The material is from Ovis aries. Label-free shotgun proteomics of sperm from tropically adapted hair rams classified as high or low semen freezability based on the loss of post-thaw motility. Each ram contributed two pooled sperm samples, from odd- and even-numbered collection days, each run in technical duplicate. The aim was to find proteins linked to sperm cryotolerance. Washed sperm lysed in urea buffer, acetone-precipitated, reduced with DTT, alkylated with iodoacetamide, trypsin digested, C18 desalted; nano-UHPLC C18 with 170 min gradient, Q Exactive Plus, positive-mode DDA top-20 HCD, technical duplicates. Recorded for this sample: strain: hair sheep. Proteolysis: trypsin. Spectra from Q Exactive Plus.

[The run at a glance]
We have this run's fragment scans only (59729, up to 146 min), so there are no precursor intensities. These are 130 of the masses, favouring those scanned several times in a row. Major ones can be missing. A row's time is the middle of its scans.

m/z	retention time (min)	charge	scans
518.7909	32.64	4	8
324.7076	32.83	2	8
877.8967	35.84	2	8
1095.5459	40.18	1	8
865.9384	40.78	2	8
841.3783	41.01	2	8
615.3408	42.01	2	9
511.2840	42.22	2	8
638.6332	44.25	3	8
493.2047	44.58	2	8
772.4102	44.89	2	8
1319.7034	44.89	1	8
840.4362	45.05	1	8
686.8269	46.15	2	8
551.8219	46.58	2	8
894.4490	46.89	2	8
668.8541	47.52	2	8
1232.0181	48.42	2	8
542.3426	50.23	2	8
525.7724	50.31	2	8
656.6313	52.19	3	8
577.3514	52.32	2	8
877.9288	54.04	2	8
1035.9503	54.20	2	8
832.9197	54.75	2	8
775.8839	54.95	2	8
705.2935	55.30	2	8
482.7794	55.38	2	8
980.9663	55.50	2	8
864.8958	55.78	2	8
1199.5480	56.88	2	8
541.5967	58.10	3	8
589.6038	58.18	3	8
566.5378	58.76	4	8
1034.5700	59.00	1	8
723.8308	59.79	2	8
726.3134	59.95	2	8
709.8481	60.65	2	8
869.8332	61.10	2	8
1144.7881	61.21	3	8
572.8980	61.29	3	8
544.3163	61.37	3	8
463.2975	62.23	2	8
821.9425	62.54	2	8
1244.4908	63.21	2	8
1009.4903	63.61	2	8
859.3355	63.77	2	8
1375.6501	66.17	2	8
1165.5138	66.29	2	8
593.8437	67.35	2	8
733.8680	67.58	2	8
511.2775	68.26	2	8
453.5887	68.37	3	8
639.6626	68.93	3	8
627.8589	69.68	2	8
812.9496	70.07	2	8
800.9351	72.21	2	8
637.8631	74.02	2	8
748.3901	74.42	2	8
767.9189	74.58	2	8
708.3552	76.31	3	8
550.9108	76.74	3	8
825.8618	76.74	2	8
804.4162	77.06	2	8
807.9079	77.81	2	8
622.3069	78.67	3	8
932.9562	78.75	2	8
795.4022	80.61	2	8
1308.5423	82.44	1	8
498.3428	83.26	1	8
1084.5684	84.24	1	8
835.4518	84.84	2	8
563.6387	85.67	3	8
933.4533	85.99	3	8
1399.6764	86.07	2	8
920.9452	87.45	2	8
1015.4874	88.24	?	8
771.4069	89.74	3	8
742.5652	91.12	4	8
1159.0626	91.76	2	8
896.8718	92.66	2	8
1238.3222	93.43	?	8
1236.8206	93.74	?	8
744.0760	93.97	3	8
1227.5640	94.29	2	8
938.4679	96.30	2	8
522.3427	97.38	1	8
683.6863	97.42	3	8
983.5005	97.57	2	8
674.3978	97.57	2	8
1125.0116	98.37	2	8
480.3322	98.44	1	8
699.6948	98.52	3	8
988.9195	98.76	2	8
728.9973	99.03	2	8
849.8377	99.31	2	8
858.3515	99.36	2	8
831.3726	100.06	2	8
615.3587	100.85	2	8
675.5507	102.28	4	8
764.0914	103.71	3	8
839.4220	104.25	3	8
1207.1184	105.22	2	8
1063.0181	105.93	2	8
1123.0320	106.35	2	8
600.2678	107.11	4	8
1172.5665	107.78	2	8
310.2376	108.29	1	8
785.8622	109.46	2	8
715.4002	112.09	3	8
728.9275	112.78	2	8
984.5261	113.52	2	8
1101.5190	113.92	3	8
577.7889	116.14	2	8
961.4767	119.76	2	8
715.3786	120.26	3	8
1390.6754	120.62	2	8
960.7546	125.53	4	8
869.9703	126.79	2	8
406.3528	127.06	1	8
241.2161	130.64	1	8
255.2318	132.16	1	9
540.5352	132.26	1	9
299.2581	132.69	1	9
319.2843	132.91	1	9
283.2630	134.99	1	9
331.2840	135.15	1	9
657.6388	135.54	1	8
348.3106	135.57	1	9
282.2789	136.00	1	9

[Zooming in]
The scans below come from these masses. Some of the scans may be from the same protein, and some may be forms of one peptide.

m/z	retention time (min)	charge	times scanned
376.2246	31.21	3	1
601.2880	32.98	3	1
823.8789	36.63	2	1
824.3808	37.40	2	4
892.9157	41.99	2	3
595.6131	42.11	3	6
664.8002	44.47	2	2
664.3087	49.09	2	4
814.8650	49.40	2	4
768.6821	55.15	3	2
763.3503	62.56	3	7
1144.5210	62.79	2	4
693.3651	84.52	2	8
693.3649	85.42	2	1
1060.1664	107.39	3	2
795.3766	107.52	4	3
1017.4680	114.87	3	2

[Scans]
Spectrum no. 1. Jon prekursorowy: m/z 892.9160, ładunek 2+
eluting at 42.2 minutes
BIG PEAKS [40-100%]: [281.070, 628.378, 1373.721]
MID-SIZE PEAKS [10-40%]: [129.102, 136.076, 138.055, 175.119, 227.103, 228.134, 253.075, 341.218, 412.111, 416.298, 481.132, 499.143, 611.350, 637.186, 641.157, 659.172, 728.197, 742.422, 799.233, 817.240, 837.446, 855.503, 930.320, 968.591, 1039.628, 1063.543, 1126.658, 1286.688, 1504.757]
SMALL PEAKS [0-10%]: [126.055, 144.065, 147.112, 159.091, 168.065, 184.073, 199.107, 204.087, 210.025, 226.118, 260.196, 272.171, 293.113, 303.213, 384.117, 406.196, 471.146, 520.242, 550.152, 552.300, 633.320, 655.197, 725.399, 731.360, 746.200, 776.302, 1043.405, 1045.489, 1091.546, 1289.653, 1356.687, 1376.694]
Matched peaks: y_1 +R (175.119), y_2 +K (303.213), y_3 +L (416.298), y_5 +PD (628.378), y_6 +N (742.422), y_7 +L (855.503), y_8 +L (968.591), y_9 +A (1039.628), y_10 +S (1126.658), y_11 +C[+57.0215] (1286.688), y_12 +S (1373.721), y_13 +M (1504.757), b_2 +C[+39.9949]H (281.070), b_3 +M (412.111), b_4 +S (499.143), b_5 +C[+57.0215] (659.172), b_6 +S (746.200), b_7 +A (817.240), b_8 +L (930.320), b_9 +L (1043.405), y_5-NH3 (611.350), y_6-NH3 (725.399), y_12-NH3 (1356.687), b_4-H2O (481.132), b_5-H2O (641.157), b_6-H2O (728.197), b_7-H2O (799.233), a_2 (253.075), a_3 (384.117), a_4 (471.146), internal LN (228.134), internal LLN (341.218)
Sequence: C[+39.9949]HMSC[+57.0215]SALLNPDLKR, 75%
From: Lysozyme like 4 (LYZL4, A0AC11DPL9), if the peptide is right

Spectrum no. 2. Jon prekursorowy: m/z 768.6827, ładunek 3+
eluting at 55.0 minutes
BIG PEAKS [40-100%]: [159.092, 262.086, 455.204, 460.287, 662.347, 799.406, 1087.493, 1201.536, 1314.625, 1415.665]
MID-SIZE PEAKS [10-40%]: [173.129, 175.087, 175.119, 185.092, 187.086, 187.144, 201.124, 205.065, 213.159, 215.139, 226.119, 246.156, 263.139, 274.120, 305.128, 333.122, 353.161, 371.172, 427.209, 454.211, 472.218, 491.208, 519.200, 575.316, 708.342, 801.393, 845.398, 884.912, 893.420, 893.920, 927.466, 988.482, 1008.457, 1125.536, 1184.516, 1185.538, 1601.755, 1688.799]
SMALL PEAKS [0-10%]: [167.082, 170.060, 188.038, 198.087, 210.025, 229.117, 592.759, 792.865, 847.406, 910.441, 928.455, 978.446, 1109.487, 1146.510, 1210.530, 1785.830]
Matched peaks: y_1 +R (175.119), y_2 +A (246.156), y_4 +TL (460.287), y_5 +D (575.316), y_6 +S (662.347), y_7 +H (799.406), y_8 +Q (927.466), y_9 +C[+57.0215] (1087.493), y_10 +N (1201.536), y_11 +L (1314.625), y_12 +T (1415.665), y_12^2+ (708.342), y_13 +W (1601.755), y_14 +S (1688.799), y_15 +P (1785.830), y_15^2+ (893.420), b_2 +GM[+15.9949] (205.065), b_3 +G (262.086), b_4 +A (333.122), b_5 +W (519.200), y_8-NH3 (910.441), y_10-NH3 (1184.516), y_10-NH3^2+ (592.759), y_13-NH3^2+ (792.865), y_15-NH3^2+ (884.912), b_3-CH4SO (198.087), b_5-CH4SO (455.204), a_4 (305.128), a_5 (491.208), internal PS-H2O (167.082), internal PS (185.092), internal TL-CO (187.144), internal TL (215.139), internal SW (274.120), internal WPS-H2O (353.161), internal WPS (371.172), internal PSWT (472.218), imm. W (159.092), y_15^2+ isotope (893.920)
Sequence: GM[+15.9949]GAWPSWTLNC[+57.0215]QHSDTLAR, 99%
From: Lysozyme like 4 (LYZL4, A0AC11DPL9)

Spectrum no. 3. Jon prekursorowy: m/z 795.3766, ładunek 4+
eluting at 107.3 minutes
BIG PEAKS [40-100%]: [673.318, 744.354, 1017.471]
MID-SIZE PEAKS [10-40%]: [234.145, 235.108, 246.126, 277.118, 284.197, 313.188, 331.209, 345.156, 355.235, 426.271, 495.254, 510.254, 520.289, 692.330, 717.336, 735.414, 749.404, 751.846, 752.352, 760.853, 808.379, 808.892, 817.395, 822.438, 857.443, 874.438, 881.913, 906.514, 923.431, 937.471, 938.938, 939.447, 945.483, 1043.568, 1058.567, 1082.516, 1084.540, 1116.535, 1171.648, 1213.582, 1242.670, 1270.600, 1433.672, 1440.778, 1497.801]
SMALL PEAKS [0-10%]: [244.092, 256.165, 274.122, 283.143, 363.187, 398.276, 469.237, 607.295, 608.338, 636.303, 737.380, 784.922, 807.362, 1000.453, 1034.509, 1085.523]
Matched peaks: y_2 +SK (234.145), y_3 +E (363.187), y_4 +F (510.254), y_5 +Y (673.318), y_6 +A (744.354), y_7 +L (857.443), y_8 +C[+57.0215] (1017.471), y_9 +V (1116.535), b_7 (735.414), b_8 +S (822.438), b_9 +D (937.471), b_9^2+ (469.237), b_10 +F (1084.540), b_11 +E (1213.582), b_11^2+ (607.295), b_12 +G (1270.600), b_13 +Y (1433.672), b_13^2+ (717.336), b_14^2+ +S (760.853), b_15^2+ +L (817.395), b_16^2+ +E (881.913), b_17^2+ +N (938.938), b_24^3+ (939.447), y_8-NH3 (1000.453), b_14-H2O^2+ (751.846), internal AY (235.108), internal EN (244.092), internal C[+57.0215]L-CO (246.126), internal C[+57.0215]L (274.122), internal FE (277.118), internal C[+57.0215]LA (345.156), b_14-H2O^2+ isotope (752.352)
Sequence: KLHEGGLSDFEGYSLENWVC[+57.0215]LAYFESK, 99%
From: Lysozyme like 4 (LYZL4, A0AC11DPL9)

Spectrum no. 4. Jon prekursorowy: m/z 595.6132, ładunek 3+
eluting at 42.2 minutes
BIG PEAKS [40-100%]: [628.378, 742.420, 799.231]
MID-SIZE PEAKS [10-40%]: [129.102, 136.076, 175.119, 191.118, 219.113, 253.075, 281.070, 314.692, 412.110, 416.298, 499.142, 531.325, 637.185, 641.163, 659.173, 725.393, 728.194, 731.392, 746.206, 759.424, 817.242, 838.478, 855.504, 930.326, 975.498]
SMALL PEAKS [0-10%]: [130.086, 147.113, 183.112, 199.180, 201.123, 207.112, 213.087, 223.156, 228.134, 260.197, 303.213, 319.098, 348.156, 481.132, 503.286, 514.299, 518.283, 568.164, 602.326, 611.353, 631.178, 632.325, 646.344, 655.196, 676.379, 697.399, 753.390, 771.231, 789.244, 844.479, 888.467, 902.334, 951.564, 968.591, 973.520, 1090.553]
Matched peaks: y_1 +R (175.119), y_2 +K (303.213), y_3 +L (416.298), y_4 +D (531.325), y_5 +P (628.378), y_5^2+ (314.692), y_6 +N (742.420), y_7 +L (855.504), y_8 +L (968.591), b_2 +C[+39.9949]H (281.070), b_3 +M (412.110), b_4 +S (499.142), b_5 +C[+57.0215] (659.173), b_6 +S (746.206), b_7 +A (817.242), b_8 +L (930.326), y_4-NH3 (514.299), y_5-NH3 (611.353), y_6-NH3 (725.393), y_7-NH3 (838.478), y_8-NH3 (951.564), b_4-H2O (481.132), b_5-H2O (641.163), b_6-H2O (728.194), b_7-H2O (799.231), a_2 (253.075), a_5 (631.178), a_7 (789.244), a_8 (902.334), internal PD (213.087), internal LN (228.134)
Sequence: C[+39.9949]HMSC[+57.0215]SALLNPDLKR, 75%
From: Lysozyme like 4 (LYZL4, A0AC11DPL9), if the peptide is right

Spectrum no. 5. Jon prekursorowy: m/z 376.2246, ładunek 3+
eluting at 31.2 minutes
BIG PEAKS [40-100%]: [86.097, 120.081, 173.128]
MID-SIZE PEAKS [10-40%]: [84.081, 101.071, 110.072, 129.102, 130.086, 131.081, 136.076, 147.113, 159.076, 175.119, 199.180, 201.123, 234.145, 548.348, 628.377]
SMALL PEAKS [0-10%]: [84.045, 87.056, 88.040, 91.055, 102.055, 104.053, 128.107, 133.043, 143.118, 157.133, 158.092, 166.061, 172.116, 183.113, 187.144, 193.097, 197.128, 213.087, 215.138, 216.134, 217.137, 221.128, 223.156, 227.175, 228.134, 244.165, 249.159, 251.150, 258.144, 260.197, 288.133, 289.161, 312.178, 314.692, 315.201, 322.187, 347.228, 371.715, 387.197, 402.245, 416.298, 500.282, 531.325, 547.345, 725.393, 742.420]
Matched peaks: y_1 +R (175.119), y_3 +LK (416.298), y_4 +D (531.325), y_5 +P (628.377), y_5^2+ (314.692), y_6 +N (742.420), y_6^2+ (371.715), b_2 +SA (159.076), y_1-NH3 (158.092), y_6-NH3 (725.393), a_2 (131.081), a_3 (244.165), imm. K-NH3 (84.081), imm. L/I (86.097), imm. N (87.056), imm. D (88.040)
Sequence: SALLNPDLKR, 99%
From: Lysozyme like 4 (LYZL4, A0AC11DPL9)

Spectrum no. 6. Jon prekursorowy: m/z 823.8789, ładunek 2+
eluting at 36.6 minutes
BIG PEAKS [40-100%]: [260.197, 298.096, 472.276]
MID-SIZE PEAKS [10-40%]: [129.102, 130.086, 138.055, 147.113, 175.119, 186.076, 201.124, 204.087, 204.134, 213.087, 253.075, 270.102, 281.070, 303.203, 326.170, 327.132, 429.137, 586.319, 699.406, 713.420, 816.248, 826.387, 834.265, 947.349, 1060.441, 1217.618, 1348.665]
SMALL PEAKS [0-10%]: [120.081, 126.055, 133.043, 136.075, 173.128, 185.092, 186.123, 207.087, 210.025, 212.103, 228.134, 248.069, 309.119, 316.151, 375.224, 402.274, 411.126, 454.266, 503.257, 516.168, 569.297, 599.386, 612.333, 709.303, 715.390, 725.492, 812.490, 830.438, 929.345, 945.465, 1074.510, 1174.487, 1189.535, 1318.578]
Matched peaks: y_1 +K (147.113), y_2 +L (260.197), y_3 +D (375.224), y_4 +P (472.276), y_5 +N (586.319), y_6 +L (699.406), y_7 +L (812.490), y_11 (1217.618), y_12 +M (1348.665), b_2 +C[+57.0215]H (298.096), b_3 +M (429.137), b_4 +S (516.168), b_7 +C[+57.0215]SA (834.265), b_8 +L (947.349), b_9 +L (1060.441), b_10 +N (1174.487), y_1-H2O (129.102), y_1-NH3 (130.086), y_4-H2O (454.266), y_5-NH3 (569.297), b_3-H2O (411.126), b_7-H2O (816.248), b_8-H2O (929.345), a_1 (133.043), a_2 (270.102), internal PD-CO (185.092), internal NP (212.103), internal PD (213.087), internal LN (228.134), internal SC[+57.0215] (248.069), internal PDL (326.170), internal NPD (327.132)
Sequence: C[+57.0215]HMSC[+57.0215]SALLNPDLK selected as M+1, 99%
From: Lysozyme like 4 (LYZL4, A0AC11DPL9)

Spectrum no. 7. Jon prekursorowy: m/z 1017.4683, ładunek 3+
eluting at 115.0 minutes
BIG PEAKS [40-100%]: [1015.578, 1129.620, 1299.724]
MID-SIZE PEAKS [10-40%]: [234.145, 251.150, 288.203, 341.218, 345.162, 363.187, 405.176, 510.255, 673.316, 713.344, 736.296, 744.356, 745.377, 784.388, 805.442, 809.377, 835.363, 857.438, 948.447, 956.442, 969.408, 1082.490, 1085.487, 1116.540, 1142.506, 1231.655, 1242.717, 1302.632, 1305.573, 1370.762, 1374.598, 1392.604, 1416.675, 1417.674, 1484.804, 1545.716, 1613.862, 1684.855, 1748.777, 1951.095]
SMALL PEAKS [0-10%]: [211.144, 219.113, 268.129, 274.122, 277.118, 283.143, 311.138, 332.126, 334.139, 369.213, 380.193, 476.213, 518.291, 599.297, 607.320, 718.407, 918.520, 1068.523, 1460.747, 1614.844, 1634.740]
Relative to scan 3, the neutral mass is about 128.09 Da lighter. Shared peaks include scan 3's y_2, y_3, y_4, y_5, y_6, y_7 and y_9. Shifted by that mass: scan 3's b_7 to 607.320 (b_6 here), b_9 to 809.377 (b_8 here), b_10 to 956.442 (b_9 here), b_11 to 1085.487 (b_10 here), b_12 to 1142.506 (b_11 here).
Matched peaks: y_2 +SK (234.145), y_3 +E (363.187), y_4 +F (510.255), y_5 +Y (673.316), y_6 +A (744.356), y_7 +L (857.438), y_9 +VC[+57.0215] (1116.540), y_12 +ENW (1545.716), b_2 +LH (251.150), b_3 +E (380.193), b_4^2+ +G (219.113), b_6 +GL (607.320), b_8 +SD (809.377), b_9 +F (956.442), b_10 +E (1085.487), b_11 +G (1142.506), b_12 +Y (1305.573), b_13 +S (1392.604), b_15 +LE (1634.740), b_16 +N (1748.777), b_13-H2O (1374.598), internal FEG (334.139), internal C[+57.0215]LA (345.162)
Sequence: LHEGGLSDFEGYSLENWVC[+57.0215]LAYFESK, 99%
From: Lysozyme like 4 (LYZL4, A0AC11DPL9)

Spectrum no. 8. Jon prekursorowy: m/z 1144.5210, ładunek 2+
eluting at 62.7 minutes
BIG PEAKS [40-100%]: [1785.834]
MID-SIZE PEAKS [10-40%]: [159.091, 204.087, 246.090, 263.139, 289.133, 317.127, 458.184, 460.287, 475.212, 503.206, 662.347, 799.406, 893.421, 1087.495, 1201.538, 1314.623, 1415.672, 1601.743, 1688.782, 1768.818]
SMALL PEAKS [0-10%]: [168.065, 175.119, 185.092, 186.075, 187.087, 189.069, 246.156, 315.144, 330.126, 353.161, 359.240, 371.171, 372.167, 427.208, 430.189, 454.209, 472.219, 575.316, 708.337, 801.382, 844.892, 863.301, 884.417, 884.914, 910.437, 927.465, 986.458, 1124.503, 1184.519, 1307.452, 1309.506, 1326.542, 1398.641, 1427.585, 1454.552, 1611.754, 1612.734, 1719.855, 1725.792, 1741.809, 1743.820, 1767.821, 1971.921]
Relative to scan 2, this peptide measures about 16.00 Da lighter. Recurring here: scan 2's y_8, y_11, y_12, y_12^2+, y_13, y_14, y_15 and y_15^2+. Moved by the same mass: scan 2's b_2 to 189.069, b_3 to 246.090, b_4 to 317.127, b_5 to 503.206.
Matched peaks: y_1 +R (175.119), y_2 +A (246.156), y_3 +L (359.240), y_4 +T (460.287), y_5 +D (575.316), y_6 +S (662.347), y_7 +H (799.406), y_8 +Q (927.465), y_11 +LNC[+57.0215] (1314.623), y_12 +T (1415.672), y_12^2+ (708.337), y_13 +W (1601.743), y_13^2+ (801.382), y_14 +S (1688.782), y_14^2+ (844.892), y_15 +P (1785.834), y_15^2+ (893.421), y_16 +W (1971.921), y_16^2+ (986.458), b_2 +GM (189.069), b_3 +G (246.090), b_4 +A (317.127), b_5 +W (503.206), b_10 (1087.495), b_11 +N (1201.538), y_8-NH3 (910.437), y_12-NH3 (1398.641), y_15-H2O (1767.821), y_15-NH3 (1768.818), y_15-H2O^2+ (884.417), y_15-NH3^2+ (884.914), b_11-NH3 (1184.519), a_4 (289.133), a_5 (475.212), internal PS (185.092), internal GAW (315.144), internal WPS-H2O (353.161), internal WPS (371.171), internal PSWT (472.219), imm. W (159.091)
Sequence: GMGAWPSWTLNC[+57.0215]QHSDTLAR, 99%
From: Lysozyme like 4 (LYZL4, A0AC11DPL9)

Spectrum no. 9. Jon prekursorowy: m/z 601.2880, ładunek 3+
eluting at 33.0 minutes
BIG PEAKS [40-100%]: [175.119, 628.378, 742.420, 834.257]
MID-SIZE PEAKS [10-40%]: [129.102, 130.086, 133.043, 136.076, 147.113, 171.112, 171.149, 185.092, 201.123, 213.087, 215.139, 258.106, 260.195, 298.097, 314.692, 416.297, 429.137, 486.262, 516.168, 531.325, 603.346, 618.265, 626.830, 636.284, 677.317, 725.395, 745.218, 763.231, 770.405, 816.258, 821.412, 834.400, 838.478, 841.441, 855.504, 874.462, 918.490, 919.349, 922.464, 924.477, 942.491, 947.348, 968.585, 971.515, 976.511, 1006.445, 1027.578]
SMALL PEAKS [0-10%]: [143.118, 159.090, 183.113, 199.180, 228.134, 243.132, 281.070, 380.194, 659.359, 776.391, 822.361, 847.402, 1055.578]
Against scan 5, this peptide measures about 675.19 Da heavier. The peaks in common include that scan's y_1, y_3, y_4, y_5, y_5^2+ and y_6.
Matched peaks: y_1 +R (175.119), y_3 +LK (416.297), y_4 +D (531.325), y_5 +P (628.378), y_5^2+ (314.692), y_6 +N (742.420), y_7 +L (855.504), y_8 +L (968.585), y_14^2+ (821.412), b_2 +C[+57.0215]H (298.097), b_3 +M (429.137), b_4 +S (516.168), b_6 +C[+57.0215]S (763.231), b_8 +AL (947.348), y_6-NH3 (725.395), y_7-NH3 (838.478), b_6-H2O (745.218), b_7-H2O (816.258), a_1 (133.043), internal PD-CO (185.092), internal PD (213.087), internal LN (228.134)
Sequence: C[+57.0215]HMSC[+57.0215]SALLNPDLKR, 99%
From: Lysozyme like 4 (LYZL4, A0AC11DPL9)

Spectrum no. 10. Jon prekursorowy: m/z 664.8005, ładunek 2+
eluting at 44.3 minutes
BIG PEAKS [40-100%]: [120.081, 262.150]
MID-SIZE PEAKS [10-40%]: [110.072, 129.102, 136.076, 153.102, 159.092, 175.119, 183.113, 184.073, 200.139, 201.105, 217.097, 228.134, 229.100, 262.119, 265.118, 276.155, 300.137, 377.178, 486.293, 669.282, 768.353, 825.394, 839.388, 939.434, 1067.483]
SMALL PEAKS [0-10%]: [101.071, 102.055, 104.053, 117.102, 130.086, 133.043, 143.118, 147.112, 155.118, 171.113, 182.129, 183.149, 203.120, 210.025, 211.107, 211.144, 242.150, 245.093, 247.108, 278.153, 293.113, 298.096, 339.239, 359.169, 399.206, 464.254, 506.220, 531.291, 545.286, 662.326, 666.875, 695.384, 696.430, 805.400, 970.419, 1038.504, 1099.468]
Matched peaks: y_1 +R (175.119), y_2 +S (262.150), y_3 +N[+0.9840] (377.178), y_4 +E (506.220), y_5 +Y (669.282), y_6 +V (768.353), y_7 +A (839.388), y_8 +M (970.419), y_9 +P (1067.483), b_2 +FN (262.119), b_3 +P (359.169), b_2-NH3 (245.093), internal AV-CO (143.118), internal AV (171.113), internal PM-CO (201.105), internal PM (229.100), internal YE-CO (265.118), internal YE (293.113), internal PMA (300.137), internal PMAV (399.206), imm. E (102.055), imm. M (104.053), imm. F (120.081), imm. Y (136.076)
Sequence: FNPMAVYEN[+0.9840]SR, 99%
From: Lysozyme like 4 (LYZL4, A0AC11DPL9)

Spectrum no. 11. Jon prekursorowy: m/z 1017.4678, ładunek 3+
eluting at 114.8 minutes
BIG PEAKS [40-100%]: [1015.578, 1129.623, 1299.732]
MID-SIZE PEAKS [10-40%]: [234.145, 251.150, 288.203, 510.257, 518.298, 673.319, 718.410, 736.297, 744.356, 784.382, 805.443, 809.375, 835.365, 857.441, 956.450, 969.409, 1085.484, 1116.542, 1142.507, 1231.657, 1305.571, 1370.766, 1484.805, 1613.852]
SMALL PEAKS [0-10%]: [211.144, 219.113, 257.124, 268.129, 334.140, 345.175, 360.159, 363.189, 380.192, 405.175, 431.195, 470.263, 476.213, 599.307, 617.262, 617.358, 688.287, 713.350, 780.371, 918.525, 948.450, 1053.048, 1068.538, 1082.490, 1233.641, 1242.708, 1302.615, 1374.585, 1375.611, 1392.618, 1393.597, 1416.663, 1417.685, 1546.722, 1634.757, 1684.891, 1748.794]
The same precursor as scan 7 and at about the same time. Shared peaks include that scan's b_16, y_2, y_3, y_4, y_5, y_6, y_7 and y_9.
Matched peaks: y_2 +SK (234.145), y_3 +E (363.189), y_4 +F (510.257), y_5 +Y (673.319), y_6 +A (744.356), y_7 +L (857.441), y_9 +VC[+57.0215] (1116.542), y_10 +W (1302.615), y_11 +N (1416.663), b_2 +LH (251.150), b_3 +E (380.192), b_4^2+ +G (219.113), b_8 (809.375), b_9 +F (956.450), b_10 +E (1085.484), b_11 +G (1142.507), b_12 +Y (1305.571), b_13 +S (1392.618), b_15 +LE (1634.757), b_16 +N (1748.794), y_3-H2O (345.175), b_13-H2O (1374.585), internal FEG (334.140)
Sequence: LHEGGLSDFEGYSLENWVC[+57.0215]LAYFESK, 99%
From: Lysozyme like 4 (LYZL4, A0AC11DPL9)

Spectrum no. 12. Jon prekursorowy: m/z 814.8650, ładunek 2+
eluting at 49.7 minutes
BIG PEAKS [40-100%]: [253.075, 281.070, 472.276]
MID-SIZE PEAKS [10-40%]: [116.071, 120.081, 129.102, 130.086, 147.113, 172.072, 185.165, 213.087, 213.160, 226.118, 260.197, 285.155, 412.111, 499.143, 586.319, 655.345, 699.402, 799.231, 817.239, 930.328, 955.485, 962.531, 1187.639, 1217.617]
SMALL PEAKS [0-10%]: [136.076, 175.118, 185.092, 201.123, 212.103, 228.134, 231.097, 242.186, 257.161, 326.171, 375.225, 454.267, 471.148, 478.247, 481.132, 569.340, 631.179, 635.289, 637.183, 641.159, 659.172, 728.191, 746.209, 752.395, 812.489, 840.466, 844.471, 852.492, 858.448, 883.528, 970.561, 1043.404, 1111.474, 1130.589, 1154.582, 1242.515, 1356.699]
Matched peaks: y_1 +K (147.113), y_2 +L (260.197), y_3 +D (375.225), y_4 +P (472.276), y_5 +N (586.319), y_6 +L (699.402), y_7 +L (812.489), y_8 +A (883.528), y_9 +S (970.561), y_10 +C[+57.0215] (1130.589), y_11 +S (1217.617), b_2 +C[+39.9949]H (281.070), b_3 +M (412.111), b_4 +S (499.143), b_5 +C[+57.0215] (659.172), b_6 +S (746.209), b_7 +A (817.239), b_8 +L (930.328), b_9 +L (1043.404), y_1-H2O (129.102), y_1-NH3 (130.086), y_2-H2O (242.186), y_4-H2O (454.267), b_4-H2O (481.132), b_5-H2O (641.159), b_6-H2O (728.191), b_7-H2O (799.231), a_2 (253.075), a_4 (471.148), a_5 (631.179), internal PD-CO (185.092), internal NP (212.103), internal PD (213.087), internal LN (228.134), internal PDL (326.171)
Sequence: C[+39.9949]HMSC[+57.0215]SALLNPDLK, 75%
From: Lysozyme like 4 (LYZL4, A0AC11DPL9), if the peptide is right

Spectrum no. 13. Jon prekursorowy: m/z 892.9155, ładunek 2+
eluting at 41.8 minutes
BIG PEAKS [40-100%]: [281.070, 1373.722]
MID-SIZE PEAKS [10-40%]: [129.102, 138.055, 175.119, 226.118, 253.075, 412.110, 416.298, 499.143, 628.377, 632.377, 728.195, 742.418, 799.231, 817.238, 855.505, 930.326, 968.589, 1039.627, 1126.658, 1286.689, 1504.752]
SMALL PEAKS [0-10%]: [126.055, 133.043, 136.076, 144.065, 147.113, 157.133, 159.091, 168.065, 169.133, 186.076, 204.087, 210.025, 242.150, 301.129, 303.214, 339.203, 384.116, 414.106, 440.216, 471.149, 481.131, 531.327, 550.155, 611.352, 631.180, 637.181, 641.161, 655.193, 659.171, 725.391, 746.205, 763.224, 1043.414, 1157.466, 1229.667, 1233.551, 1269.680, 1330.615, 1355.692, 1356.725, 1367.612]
Compared with scan 9, this peptide measures about 17.03 Da lighter. The peaks in common include scan 9's y_1, y_3, y_4, y_5, y_6, y_7 and y_8. Moved by the same mass: that scan's b_2 to 281.070, b_3 to 412.110, b_4 to 499.143, b_6 to 746.205, b_8 to 930.326.
Matched peaks: y_1 +R (175.119), y_2 +K (303.214), y_3 +L (416.298), y_4 +D (531.327), y_5 +P (628.377), y_6 +N (742.418), y_7 +L (855.505), y_8 +L (968.589), y_9 +A (1039.627), y_10 +S (1126.658), y_11 +C[+57.0215] (1286.689), y_12 +S (1373.722), y_13 +M (1504.752), b_2 +C[+39.9949]H (281.070), b_3 +M (412.110), b_4 +S (499.143), b_5 +C[+57.0215] (659.171), b_6 +S (746.205), b_7 +A (817.238), b_8 +L (930.326), b_9 +L (1043.414), y_5-NH3 (611.352), y_6-NH3 (725.391), b_4-H2O (481.131), b_5-H2O (641.161), b_6-H2O (728.195), b_7-H2O (799.231), a_2 (253.075), a_3 (384.116), a_4 (471.149), a_5 (631.180), internal LNPD (440.216), imm. C(cam) (133.043)
Sequence: C[+39.9949]HMSC[+57.0215]SALLNPDLKR, 75%
From: Lysozyme like 4 (LYZL4, A0AC11DPL9), if the peptide is right

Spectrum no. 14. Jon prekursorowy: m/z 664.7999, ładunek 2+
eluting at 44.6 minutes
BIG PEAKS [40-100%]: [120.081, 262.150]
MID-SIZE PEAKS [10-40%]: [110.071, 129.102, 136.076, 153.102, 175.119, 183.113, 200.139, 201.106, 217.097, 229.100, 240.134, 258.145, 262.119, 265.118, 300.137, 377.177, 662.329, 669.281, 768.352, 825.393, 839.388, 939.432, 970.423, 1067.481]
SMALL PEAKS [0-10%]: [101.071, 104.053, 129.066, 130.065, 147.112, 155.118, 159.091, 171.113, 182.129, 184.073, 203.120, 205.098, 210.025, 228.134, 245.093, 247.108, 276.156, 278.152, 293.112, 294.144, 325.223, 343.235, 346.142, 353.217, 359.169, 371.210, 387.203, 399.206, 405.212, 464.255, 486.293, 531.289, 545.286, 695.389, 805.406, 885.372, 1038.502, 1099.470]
Same precursor as scan 10 and at about the same time. Recurring here: scan 10's y_1, y_2, y_3, y_5, y_6, y_7, y_8 and y_9.
Matched peaks: y_1 +R (175.119), y_2 +S (262.150), y_3 +N[+0.9840] (377.177), y_5 +YE (669.281), y_6 +V (768.352), y_7 +A (839.388), y_8 +M (970.423), y_9 +P (1067.481), b_2 +FN (262.119), b_3 +P (359.169), b_2-NH3 (245.093), internal AV (171.113), internal PM-CO (201.106), internal PM (229.100), internal YE-CO (265.118), internal YE (293.112), internal PMA (300.137), internal PMAV (399.206), imm. M (104.053), imm. F (120.081), imm. Y (136.076)
Sequence: FNPMAVYEN[+0.9840]SR, 99%
From: Lysozyme like 4 (LYZL4, A0AC11DPL9)

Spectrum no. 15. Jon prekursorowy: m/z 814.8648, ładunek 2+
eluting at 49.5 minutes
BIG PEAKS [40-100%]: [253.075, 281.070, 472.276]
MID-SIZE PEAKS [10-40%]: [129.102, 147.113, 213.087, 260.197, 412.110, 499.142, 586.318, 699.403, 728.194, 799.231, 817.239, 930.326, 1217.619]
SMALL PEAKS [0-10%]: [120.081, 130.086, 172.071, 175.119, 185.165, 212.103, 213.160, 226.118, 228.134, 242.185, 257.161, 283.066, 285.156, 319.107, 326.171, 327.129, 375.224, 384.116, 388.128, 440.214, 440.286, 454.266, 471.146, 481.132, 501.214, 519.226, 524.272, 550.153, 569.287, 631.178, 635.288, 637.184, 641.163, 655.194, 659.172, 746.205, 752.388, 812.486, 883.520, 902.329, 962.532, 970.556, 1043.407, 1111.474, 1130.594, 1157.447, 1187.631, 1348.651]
Matched peaks: y_1 +K (147.113), y_2 +L (260.197), y_3 +D (375.224), y_4 +P (472.276), y_5 +N (586.318), y_6 +L (699.403), y_7 +L (812.486), y_8 +A (883.520), y_9 +S (970.556), y_10 +C[+57.0215] (1130.594), y_11 +S (1217.619), y_12 +M (1348.651), b_2 +C[+39.9949]H (281.070), b_3 +M (412.110), b_4 +S (499.142), b_5 +C[+57.0215] (659.172), b_6 +S (746.205), b_7 +A (817.239), b_8 +L (930.326), b_9 +L (1043.407), b_10 +N (1157.447), y_1-H2O (129.102), y_1-NH3 (130.086), y_2-H2O (242.185), y_4-H2O (454.266), y_5-NH3 (569.287), b_4-H2O (481.132), b_5-H2O (641.163), b_6-H2O (728.194), b_7-H2O (799.231), a_2 (253.075), a_3 (384.116), a_4 (471.146), a_5 (631.178), a_8 (902.329), internal NP (212.103), internal PD (213.087), internal LN (228.134), internal C[+57.0215]SA (319.107), internal PDL (326.171), internal NPD (327.129), internal LNPD (440.214)
Sequence: C[+39.9949]HMSC[+57.0215]SALLNPDLK, 75%
From: Lysozyme like 4 (LYZL4, A0AC11DPL9), if the peptide is right

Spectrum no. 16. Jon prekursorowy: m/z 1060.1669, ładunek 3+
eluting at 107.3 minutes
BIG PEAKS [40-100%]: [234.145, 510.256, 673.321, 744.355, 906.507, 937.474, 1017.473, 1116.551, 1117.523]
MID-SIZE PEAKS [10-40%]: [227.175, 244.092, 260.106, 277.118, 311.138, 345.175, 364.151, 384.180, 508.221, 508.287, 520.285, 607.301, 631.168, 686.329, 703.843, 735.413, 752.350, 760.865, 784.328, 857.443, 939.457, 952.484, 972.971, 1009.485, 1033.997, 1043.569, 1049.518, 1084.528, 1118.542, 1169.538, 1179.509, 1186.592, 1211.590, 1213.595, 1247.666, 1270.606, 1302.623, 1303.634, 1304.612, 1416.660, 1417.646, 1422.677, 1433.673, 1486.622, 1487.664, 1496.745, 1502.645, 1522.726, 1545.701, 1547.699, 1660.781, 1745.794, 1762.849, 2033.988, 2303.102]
Same neutral mass as scan 3, at another charge and at about the same time. Shared peaks include that scan's b_14^2+, y_2, y_4, y_5, y_6, y_7, y_8 and y_9.
Matched peaks: y_2 +SK (234.145), y_4 +FE (510.256), y_5 +Y (673.321), y_6 +A (744.355), y_7 +L (857.443), y_8 +C[+57.0215] (1017.473), y_9 +V (1116.551), y_10 +W (1302.623), y_11 +N (1416.660), y_12 +E (1545.701), y_14 +SL (1745.794), b_4 (508.287), b_7 +GGL (735.413), b_9 +SD (937.474), b_10 +F (1084.528), b_11 +E (1213.595), b_11^2+ (607.301), b_12 +G (1270.606), b_13 +Y (1433.673), b_14^2+ +S (760.865), b_16 +LE (1762.849), y_3-H2O (345.175), b_14-NH3^2+ (752.350), internal EN (244.092), internal VC[+57.0215] (260.106), internal FE (277.118), internal YF (311.138), internal FES (364.151), internal C[+57.0215]LAY (508.221), y_10 isotope (1303.634)
Sequence: KLHEGGLSDFEGYSLENWVC[+57.0215]LAYFESK, 99%
From: Lysozyme like 4 (LYZL4, A0AC11DPL9)

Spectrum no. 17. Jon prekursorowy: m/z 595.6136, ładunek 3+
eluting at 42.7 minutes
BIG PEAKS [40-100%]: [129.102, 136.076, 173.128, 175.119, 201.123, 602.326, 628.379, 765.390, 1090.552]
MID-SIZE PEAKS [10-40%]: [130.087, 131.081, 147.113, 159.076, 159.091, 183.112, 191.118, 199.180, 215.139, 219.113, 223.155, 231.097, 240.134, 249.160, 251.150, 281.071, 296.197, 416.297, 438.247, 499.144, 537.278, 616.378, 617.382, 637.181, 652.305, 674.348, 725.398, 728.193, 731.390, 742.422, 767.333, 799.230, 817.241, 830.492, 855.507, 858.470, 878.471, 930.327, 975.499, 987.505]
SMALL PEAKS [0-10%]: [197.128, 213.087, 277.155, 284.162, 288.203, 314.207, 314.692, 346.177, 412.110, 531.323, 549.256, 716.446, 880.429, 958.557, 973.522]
Compared with scan 9, this peptide measures about 17.02 Da lighter. Shared peaks include that scan's y_1, y_3, y_4, y_5, y_5^2+, y_6 and y_7. Shifted by that mass: scan 9's b_2 to 281.071, b_3 to 412.110, b_4 to 499.144, b_8 to 930.327.
Matched peaks: y_1 +R (175.119), y_3 +LK (416.297), y_4 +D (531.323), y_5 +P (628.379), y_5^2+ (314.692), y_6 +N (742.422), y_7 +L (855.507), b_2 +C[+39.9949]H (281.071), b_3 +M (412.110), b_4 +S (499.144), b_7 +C[+57.0215]SA (817.241), b_8 +L (930.327), y_6-NH3 (725.398), b_6-H2O (728.193), b_7-H2O (799.230)
Sequence: C[+39.9949]HMSC[+57.0215]SALLNPDLKR, 75%
From: Lysozyme like 4 (LYZL4, A0AC11DPL9), if the peptide is right

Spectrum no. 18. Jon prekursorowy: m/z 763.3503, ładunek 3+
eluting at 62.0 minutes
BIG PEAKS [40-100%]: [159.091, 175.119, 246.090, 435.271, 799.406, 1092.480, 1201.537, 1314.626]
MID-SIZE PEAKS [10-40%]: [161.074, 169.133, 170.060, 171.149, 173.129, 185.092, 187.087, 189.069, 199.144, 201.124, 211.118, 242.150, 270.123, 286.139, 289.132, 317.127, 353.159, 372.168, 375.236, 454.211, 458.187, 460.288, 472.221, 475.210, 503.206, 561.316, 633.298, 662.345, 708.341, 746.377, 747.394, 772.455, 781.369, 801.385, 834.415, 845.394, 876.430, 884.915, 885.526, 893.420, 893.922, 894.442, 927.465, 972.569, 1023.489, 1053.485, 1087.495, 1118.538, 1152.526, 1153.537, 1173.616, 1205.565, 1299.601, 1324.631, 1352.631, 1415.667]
Same neutral mass as scan 8, in a different charge state. The peaks in common include that scan's y_6, y_7, y_8, y_11, y_12, y_12^2+, y_13^2+ and y_15^2+.
Matched peaks: y_1 +R (175.119), y_4 +TLA (460.288), y_6 +SD (662.345), y_7 +H (799.406), y_8 +Q (927.465), y_11 +LNC[+57.0215] (1314.626), y_12 +T (1415.667), y_12^2+ (708.341), y_13^2+ +W (801.385), y_15^2+ +PS (893.420), b_2 +GM (189.069), b_3 +G (246.090), b_4 +A (317.127), b_5 +W (503.206), b_10 (1087.495), b_11 +N (1201.537), y_15-NH3^2+ (884.915), a_2 (161.074), a_4 (289.132), a_5 (475.210), internal PS (185.092), internal QHS (353.159), internal PSWT (472.221), imm. W (159.091), y_15^2+ isotope (893.922)
Sequence: GMGAWPSWTLNC[+57.0215]QHSDTLAR, 99%
From: Lysozyme like 4 (LYZL4, A0AC11DPL9)
Apparently also in the isolation window: ENYNQEWWSLR/2 at m/z 762.85, with y_3 (375.236), y_4 (561.316), y_5 (747.394), y_6 (876.430), y_8 (1118.538)

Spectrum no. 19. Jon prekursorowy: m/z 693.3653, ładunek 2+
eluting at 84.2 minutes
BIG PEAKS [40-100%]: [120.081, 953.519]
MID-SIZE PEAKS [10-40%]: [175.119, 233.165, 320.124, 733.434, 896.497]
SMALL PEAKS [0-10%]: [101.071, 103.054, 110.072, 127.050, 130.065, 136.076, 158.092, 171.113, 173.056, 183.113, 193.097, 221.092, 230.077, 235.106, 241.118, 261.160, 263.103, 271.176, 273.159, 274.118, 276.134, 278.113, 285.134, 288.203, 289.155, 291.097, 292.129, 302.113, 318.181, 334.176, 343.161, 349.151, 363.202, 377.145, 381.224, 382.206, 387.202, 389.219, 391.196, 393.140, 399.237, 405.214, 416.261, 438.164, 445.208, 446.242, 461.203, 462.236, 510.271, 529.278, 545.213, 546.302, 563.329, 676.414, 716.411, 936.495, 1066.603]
Matched peaks: y_1 +R (175.119), y_2 +I (288.203), y_3 +Q (416.261), y_4 +F (563.329), y_5 +L (676.414), y_6 +G (733.434), y_7 +Y (896.497), y_8 +G (953.519), y_9 +I (1066.603), b_2 +GD (173.056), b_3 +F (320.124), y_1-NH3 (158.092), y_2-NH3 (271.176), y_3-NH3 (399.237), y_4-NH3 (546.302), y_6-NH3 (716.411), y_8-NH3 (936.495), b_3-H2O (302.113), a_3 (292.129), internal IG (171.113), internal GY-CO (193.097), internal GY (221.092), internal FI-CO (233.165), internal DF-CO (235.106), internal FI (261.160), internal DF (263.103), internal FQ (276.134), internal GYG (278.113), internal FIG (318.181), internal IGY (334.176), internal LFQ (389.219), internal IGYG (391.196), internal GLFQ (446.242), imm. Q (101.071), imm. F (120.081), imm. Y (136.076)
Sequence: GDFIGYGLFQIR, 99%
From: Lysozyme like 4 (LYZL4, A0AC11DPL9)

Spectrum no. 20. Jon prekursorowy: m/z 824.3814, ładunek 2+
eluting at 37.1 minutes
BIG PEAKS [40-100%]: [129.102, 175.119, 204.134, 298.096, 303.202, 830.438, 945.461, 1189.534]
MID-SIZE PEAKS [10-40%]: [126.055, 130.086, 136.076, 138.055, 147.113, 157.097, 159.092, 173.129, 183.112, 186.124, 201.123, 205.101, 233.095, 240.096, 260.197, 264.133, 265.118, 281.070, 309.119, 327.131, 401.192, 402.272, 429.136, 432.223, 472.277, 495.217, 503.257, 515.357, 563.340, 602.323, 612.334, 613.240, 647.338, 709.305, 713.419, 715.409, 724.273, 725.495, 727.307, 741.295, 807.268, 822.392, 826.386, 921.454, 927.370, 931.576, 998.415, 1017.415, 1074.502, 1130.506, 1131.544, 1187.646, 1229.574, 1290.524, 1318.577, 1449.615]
Matched peaks: y_1 +K (147.113), y_2 +L (260.197), y_4 +PD (472.277), b_2 +C[+57.0215]H (298.096), b_3 +M (429.136), y_1-H2O (129.102), y_1-NH3 (130.086)
Sequence: C[+57.0215]HMSC[+57.0215]SALLNPDLK selected as M+2, 70%
From: Lysozyme like 4 (LYZL4, A0AC11DPL9), if the peptide is right

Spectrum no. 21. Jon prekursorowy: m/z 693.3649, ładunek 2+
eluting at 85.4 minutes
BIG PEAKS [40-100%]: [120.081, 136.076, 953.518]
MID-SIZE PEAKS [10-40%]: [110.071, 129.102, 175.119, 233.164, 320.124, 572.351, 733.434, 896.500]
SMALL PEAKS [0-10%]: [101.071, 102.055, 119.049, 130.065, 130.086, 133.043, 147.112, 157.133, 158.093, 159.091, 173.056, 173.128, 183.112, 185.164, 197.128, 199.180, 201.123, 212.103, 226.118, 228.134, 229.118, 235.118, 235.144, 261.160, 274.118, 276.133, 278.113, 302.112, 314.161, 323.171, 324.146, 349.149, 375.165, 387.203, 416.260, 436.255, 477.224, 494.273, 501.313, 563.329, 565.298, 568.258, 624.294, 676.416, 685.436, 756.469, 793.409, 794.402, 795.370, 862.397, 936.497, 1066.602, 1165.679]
The same precursor as scan 19. Shared peaks include that scan's y_1, y_3, y_4, y_5, y_6, y_7, y_8 and y_9.
Matched peaks: y_1 +R (175.119), y_3 +QI (416.260), y_4 +F (563.329), y_5 +L (676.416), y_6 +G (733.434), y_7 +Y (896.500), y_8 +G (953.518), y_9 +I (1066.602), b_2 +GD (173.056), b_3 +F (320.124), y_1-NH3 (158.093), y_8-NH3 (936.497), b_3-H2O (302.112), internal FI-CO (233.164), internal FI (261.160), internal FQ (276.133), internal GYG (278.113), imm. Q (101.071), imm. F (120.081), imm. Y (136.076)
Sequence: GDFIGYGLFQIR, 99%
From: Lysozyme like 4 (LYZL4, A0AC11DPL9)

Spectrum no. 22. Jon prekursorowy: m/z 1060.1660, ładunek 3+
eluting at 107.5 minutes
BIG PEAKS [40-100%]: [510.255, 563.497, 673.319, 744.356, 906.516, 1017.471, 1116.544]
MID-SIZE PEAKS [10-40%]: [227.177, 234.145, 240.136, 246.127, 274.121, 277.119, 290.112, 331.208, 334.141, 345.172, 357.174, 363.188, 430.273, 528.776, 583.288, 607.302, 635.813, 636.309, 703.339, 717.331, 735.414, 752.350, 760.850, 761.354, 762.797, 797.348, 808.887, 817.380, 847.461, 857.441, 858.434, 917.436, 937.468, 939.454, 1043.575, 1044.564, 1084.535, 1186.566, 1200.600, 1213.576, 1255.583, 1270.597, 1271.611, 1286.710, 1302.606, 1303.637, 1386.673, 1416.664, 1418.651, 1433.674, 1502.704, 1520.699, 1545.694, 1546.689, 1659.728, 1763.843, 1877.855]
The same neutral mass as scan 3, at another charge and at about the same time. The peaks in common include scan 3's y_2, y_3, y_4, y_5, y_6, y_7, y_8 and y_9.
Matched peaks: y_2 +SK (234.145), y_3 +E (363.188), y_4 +F (510.255), y_5 +Y (673.319), y_6 +A (744.356), y_7 +L (857.441), y_8 +C[+57.0215] (1017.471), y_9 +V (1116.544), y_10 +W (1302.606), y_11 +N (1416.664), y_12 +E (1545.694), b_7 (735.414), b_9 +SD (937.468), b_10 +F (1084.535), b_11 +E (1213.576), b_11^2+ (607.302), b_12 +G (1270.597), b_12^2+ (635.813), b_13 +Y (1433.674), b_13^2+ (717.331), b_14 +S (1520.699), b_14^2+ (760.850), y_3-H2O (345.172), b_14-H2O (1502.704), b_14-NH3^2+ (752.350), b_15-NH3^2+ (808.887), internal C[+57.0215]L-CO (246.127), internal C[+57.0215]L (274.121), internal FE (277.119), internal FEG (334.141), internal LEN (357.174), b_14^2+ isotope (761.354), b_12 isotope (1271.611), y_12 isotope (1546.689)
Sequence: KLHEGGLSDFEGYSLENWVC[+57.0215]LAYFESK, 99%
From: Lysozyme like 4 (LYZL4, A0AC11DPL9)

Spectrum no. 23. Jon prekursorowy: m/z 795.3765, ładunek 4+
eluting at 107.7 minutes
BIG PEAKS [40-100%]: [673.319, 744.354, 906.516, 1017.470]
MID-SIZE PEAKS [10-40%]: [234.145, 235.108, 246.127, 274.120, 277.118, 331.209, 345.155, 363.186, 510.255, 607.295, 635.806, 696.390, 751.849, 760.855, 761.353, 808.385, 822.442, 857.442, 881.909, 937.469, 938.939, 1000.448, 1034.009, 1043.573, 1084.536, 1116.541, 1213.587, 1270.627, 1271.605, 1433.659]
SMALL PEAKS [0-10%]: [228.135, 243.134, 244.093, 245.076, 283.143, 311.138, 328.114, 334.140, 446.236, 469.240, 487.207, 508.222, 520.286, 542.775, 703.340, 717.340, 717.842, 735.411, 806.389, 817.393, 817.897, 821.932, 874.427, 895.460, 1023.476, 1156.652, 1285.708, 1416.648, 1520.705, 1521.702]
The same precursor as scan 3 and at about the same time. The peaks in common include that scan's y_2, y_3, y_4, y_5, y_6, y_7, y_8 and y_9.
Matched peaks: y_2 +SK (234.145), y_3 +E (363.186), y_4 +F (510.255), y_5 +Y (673.319), y_6 +A (744.354), y_7 +L (857.442), y_8 +C[+57.0215] (1017.470), y_9 +V (1116.541), y_11 +NW (1416.648), b_7 (735.411), b_8 +S (822.442), b_9 +D (937.469), b_9^2+ (469.240), b_10 +F (1084.536), b_10^2+ (542.775), b_11 +E (1213.587), b_11^2+ (607.295), b_12^2+ +G (635.806), b_13 +Y (1433.659), b_13^2+ (717.340), b_14 +S (1520.705), b_14^2+ (760.855), b_15^2+ +L (817.393), b_16^2+ +E (881.909), b_17^2+ +N (938.939), y_8-NH3 (1000.448), b_14-H2O^2+ (751.849), b_15-H2O^2+ (808.385), b_18-NH3^2+ (1023.476), internal GGL (228.135), internal AY (235.108), internal LE (243.134), internal EN (244.093), internal C[+57.0215]L-CO (246.127), internal C[+57.0215]L (274.120), internal FE (277.118), internal YF-CO (283.143), internal YF (311.138), internal FEG (334.140), internal C[+57.0215]LAY (508.222), b_13^2+ isotope (717.842), b_14^2+ isotope (761.353), b_15^2+ isotope (817.897), b_14 isotope (1521.702)
Sequence: KLHEGGLSDFEGYSLENWVC[+57.0215]LAYFESK, 99%
From: Lysozyme like 4 (LYZL4, A0AC11DPL9)

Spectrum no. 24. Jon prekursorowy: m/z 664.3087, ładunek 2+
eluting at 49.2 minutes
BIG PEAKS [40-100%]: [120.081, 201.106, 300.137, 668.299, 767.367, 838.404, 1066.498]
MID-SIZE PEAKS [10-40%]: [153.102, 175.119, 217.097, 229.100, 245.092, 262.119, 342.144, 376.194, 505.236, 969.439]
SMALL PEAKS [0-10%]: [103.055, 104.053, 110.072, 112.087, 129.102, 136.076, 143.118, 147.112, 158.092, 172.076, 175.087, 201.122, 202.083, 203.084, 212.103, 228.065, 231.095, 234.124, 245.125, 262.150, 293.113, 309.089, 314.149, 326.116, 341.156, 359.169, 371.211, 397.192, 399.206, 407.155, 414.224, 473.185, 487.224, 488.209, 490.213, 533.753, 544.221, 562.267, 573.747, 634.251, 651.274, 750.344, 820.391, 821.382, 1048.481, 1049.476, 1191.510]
Against scan 14, the neutral mass is about 0.98 Da lighter. The peaks in common include that scan's b_2, b_3, y_1 and y_2. Moved by the same mass: that scan's y_3 to 376.194, y_5 to 668.299, y_6 to 767.367, y_7 to 838.404, y_8 to 969.439.
Matched peaks: y_1 +R (175.119), y_2 +S (262.150), y_3 +N (376.194), y_4 +E (505.236), y_5 +Y (668.299), y_6 +V (767.367), y_7 +A (838.404), y_8 +M (969.439), y_9 +P (1066.498), y_9^2+ (533.753), b_2 +FN (262.119), b_3 +P (359.169), b_4 +M (490.213), y_1-NH3 (158.092), y_2-NH3 (245.125), y_4-H2O (487.224), y_4-NH3 (488.209), y_5-NH3 (651.274), y_6-NH3 (750.344), y_7-H2O (820.391), y_7-NH3 (821.382), y_9-H2O (1048.481), y_9-NH3 (1049.476), b_2-NH3 (245.092), b_3-NH3 (342.144), b_4-NH3 (473.185), b_5-NH3 (544.221), a_2 (234.124), internal PM-CO (201.106), internal NS (202.083), internal MA (203.084), internal NP (212.103), internal PM (229.100), internal YE (293.113), internal PMA (300.137), internal PMAV (399.206), internal YEN (407.155), internal PMAVY (562.267), imm. M (104.053), imm. R-NH3 (112.087), imm. F (120.081), imm. Y (136.076)
Sequence: FNPMAVYENSR, 99%
From: Lysozyme like 4 (LYZL4, A0AC11DPL9)

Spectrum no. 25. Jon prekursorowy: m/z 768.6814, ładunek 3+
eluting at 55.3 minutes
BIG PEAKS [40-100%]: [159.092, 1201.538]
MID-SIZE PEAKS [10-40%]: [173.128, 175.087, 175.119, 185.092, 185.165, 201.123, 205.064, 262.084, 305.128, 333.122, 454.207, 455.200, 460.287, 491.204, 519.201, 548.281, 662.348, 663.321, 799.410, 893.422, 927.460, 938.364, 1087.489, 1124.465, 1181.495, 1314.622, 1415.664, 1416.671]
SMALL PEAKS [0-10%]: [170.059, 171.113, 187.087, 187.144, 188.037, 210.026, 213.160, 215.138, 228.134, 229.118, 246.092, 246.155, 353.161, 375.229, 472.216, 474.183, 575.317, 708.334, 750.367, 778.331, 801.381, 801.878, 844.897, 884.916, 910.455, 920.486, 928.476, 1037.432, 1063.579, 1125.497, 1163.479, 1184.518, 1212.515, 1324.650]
Same precursor as scan 2 and at about the same time. Shared peaks include that scan's y_7, y_8, y_9, y_10, y_11, y_12, y_12^2+ and y_15^2+.
Matched peaks: y_1 +R (175.119), y_2 +A (246.155), y_4 +TL (460.287), y_5 +D (575.317), y_6 +S (662.348), y_7 +H (799.410), y_8 +Q (927.460), y_9 +C[+57.0215] (1087.489), y_10 +N (1201.538), y_11 +L (1314.622), y_12 +T (1415.664), y_12^2+ (708.334), y_13^2+ +W (801.381), y_14^2+ +S (844.897), y_15^2+ +P (893.422), b_2 +GM[+15.9949] (205.064), b_3 +G (262.084), b_4 +A (333.122), b_5 +W (519.201), y_10-NH3 (1184.518), y_15-NH3^2+ (884.916), b_5-CH4SO (455.200), a_4 (305.128), a_5 (491.204), internal PS (185.092), internal TL-CO (187.144), internal TL (215.138), internal LN (228.134), internal PSWT (472.216), imm. W (159.092), y_13^2+ isotope (801.878), y_12 isotope (1416.671)
Sequence: GM[+15.9949]GAWPSWTLNC[+57.0215]QHSDTLAR, 99%
From: Lysozyme like 4 (LYZL4, A0AC11DPL9)
Apparently also in the isolation window: GIWGSVC[+57.0215]DDGWGTK/2 at m/z 769.34, with b_2 (171.113), y_5 (548.281), y_7 (778.331), y_8 (938.364), y_9 (1037.432), y_10 (1124.465)

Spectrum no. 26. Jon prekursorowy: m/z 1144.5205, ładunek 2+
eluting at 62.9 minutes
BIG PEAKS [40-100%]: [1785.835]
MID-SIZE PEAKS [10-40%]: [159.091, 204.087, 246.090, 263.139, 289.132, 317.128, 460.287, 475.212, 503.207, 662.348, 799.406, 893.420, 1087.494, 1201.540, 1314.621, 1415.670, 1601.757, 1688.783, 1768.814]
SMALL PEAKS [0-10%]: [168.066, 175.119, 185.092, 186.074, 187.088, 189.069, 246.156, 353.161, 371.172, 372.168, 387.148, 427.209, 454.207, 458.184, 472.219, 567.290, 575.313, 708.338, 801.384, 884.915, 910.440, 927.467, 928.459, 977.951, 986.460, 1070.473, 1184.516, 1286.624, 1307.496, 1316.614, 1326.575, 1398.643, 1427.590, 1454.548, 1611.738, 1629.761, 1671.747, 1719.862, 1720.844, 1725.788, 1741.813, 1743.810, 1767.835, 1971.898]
The same precursor as scan 8 and at about the same time. The peaks in common include scan 8's y_12^2+, y_13, y_13^2+, y_14, y_15, y_15^2+, y_16 and y_16^2+.
Matched peaks: y_1 +R (175.119), y_2 +A (246.156), y_4 +TL (460.287), y_5 +D (575.313), y_6 +S (662.348), y_7 +H (799.406), y_8 +Q (927.467), y_11 +LNC[+57.0215] (1314.621), y_12 +T (1415.670), y_12^2+ (708.338), y_13 +W (1601.757), y_13^2+ (801.384), y_14 +S (1688.783), y_15 +P (1785.835), y_15^2+ (893.420), y_16 +W (1971.898), y_16^2+ (986.460), b_2 +GM (189.069), b_3 +G (246.090), b_4 +A (317.128), b_5 +W (503.207), b_10 (1087.494), b_11 +N (1201.540), y_8-NH3 (910.440), y_9-NH3 (1070.473), y_12-NH3 (1398.643), y_14-NH3 (1671.747), y_15-H2O (1767.835), y_15-NH3 (1768.814), y_15-NH3^2+ (884.915), y_16-NH3^2+ (977.951), b_11-NH3 (1184.516), a_4 (289.132), a_5 (475.212), internal PS (185.092), internal WPS-H2O (353.161), internal WPS (371.172), internal PSWT (472.219), imm. W (159.091)
Sequence: GMGAWPSWTLNC[+57.0215]QHSDTLAR, 99%
From: Lysozyme like 4 (LYZL4, A0AC11DPL9)

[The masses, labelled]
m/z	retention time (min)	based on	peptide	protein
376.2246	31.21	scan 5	SALLNPDLKR	LYZL4
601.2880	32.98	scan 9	C[+57.0215]HMSC[+57.0215]SALLNPDLKR	LYZL4
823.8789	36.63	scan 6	C[+57.0215]HMSC[+57.0215]SALLNPDLK selected as M+1	LYZL4
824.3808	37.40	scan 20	C[+57.0215]HMSC[+57.0215]SALLNPDLK selected as M+2 (uncertain)	LYZL4, if the peptide is right
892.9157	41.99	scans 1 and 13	C[+39.9949]HMSC[+57.0215]SALLNPDLKR (uncertain)	LYZL4, if the peptide is right
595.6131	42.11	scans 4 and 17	C[+39.9949]HMSC[+57.0215]SALLNPDLKR (uncertain)	LYZL4, if the peptide is right
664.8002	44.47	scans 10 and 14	FNPMAVYEN[+0.9840]SR	LYZL4
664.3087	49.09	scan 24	FNPMAVYENSR	LYZL4
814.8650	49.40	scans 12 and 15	C[+39.9949]HMSC[+57.0215]SALLNPDLK (uncertain)	LYZL4, if the peptide is right
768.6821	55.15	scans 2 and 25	GM[+15.9949]GAWPSWTLNC[+57.0215]QHSDTLAR	LYZL4
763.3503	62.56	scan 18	GMGAWPSWTLNC[+57.0215]QHSDTLAR	LYZL4
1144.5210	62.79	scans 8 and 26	GMGAWPSWTLNC[+57.0215]QHSDTLAR	LYZL4
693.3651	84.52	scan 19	GDFIGYGLFQIR	LYZL4
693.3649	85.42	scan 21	GDFIGYGLFQIR	LYZL4
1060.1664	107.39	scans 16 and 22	KLHEGGLSDFEGYSLENWVC[+57.0215]LAYFESK	LYZL4
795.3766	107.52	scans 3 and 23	KLHEGGLSDFEGYSLENWVC[+57.0215]LAYFESK	LYZL4
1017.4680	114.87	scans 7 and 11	LHEGGLSDFEGYSLENWVC[+57.0215]LAYFESK	LYZL4

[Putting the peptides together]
- Scans 2, 3, 5, 6, 7, 8, 9, 10, 11, 14, 16, 18, 19, 21, 22, 23, 24, 25 and 26: 8 peptides of Lysozyme like 4 (LYZL4, A0AC11DPL9). These scans cover residues 30-79, 91-105 and 119-138 of its 145 residues. Scans 1, 4, 12, 13, 15, 17 and 20 may belong here too.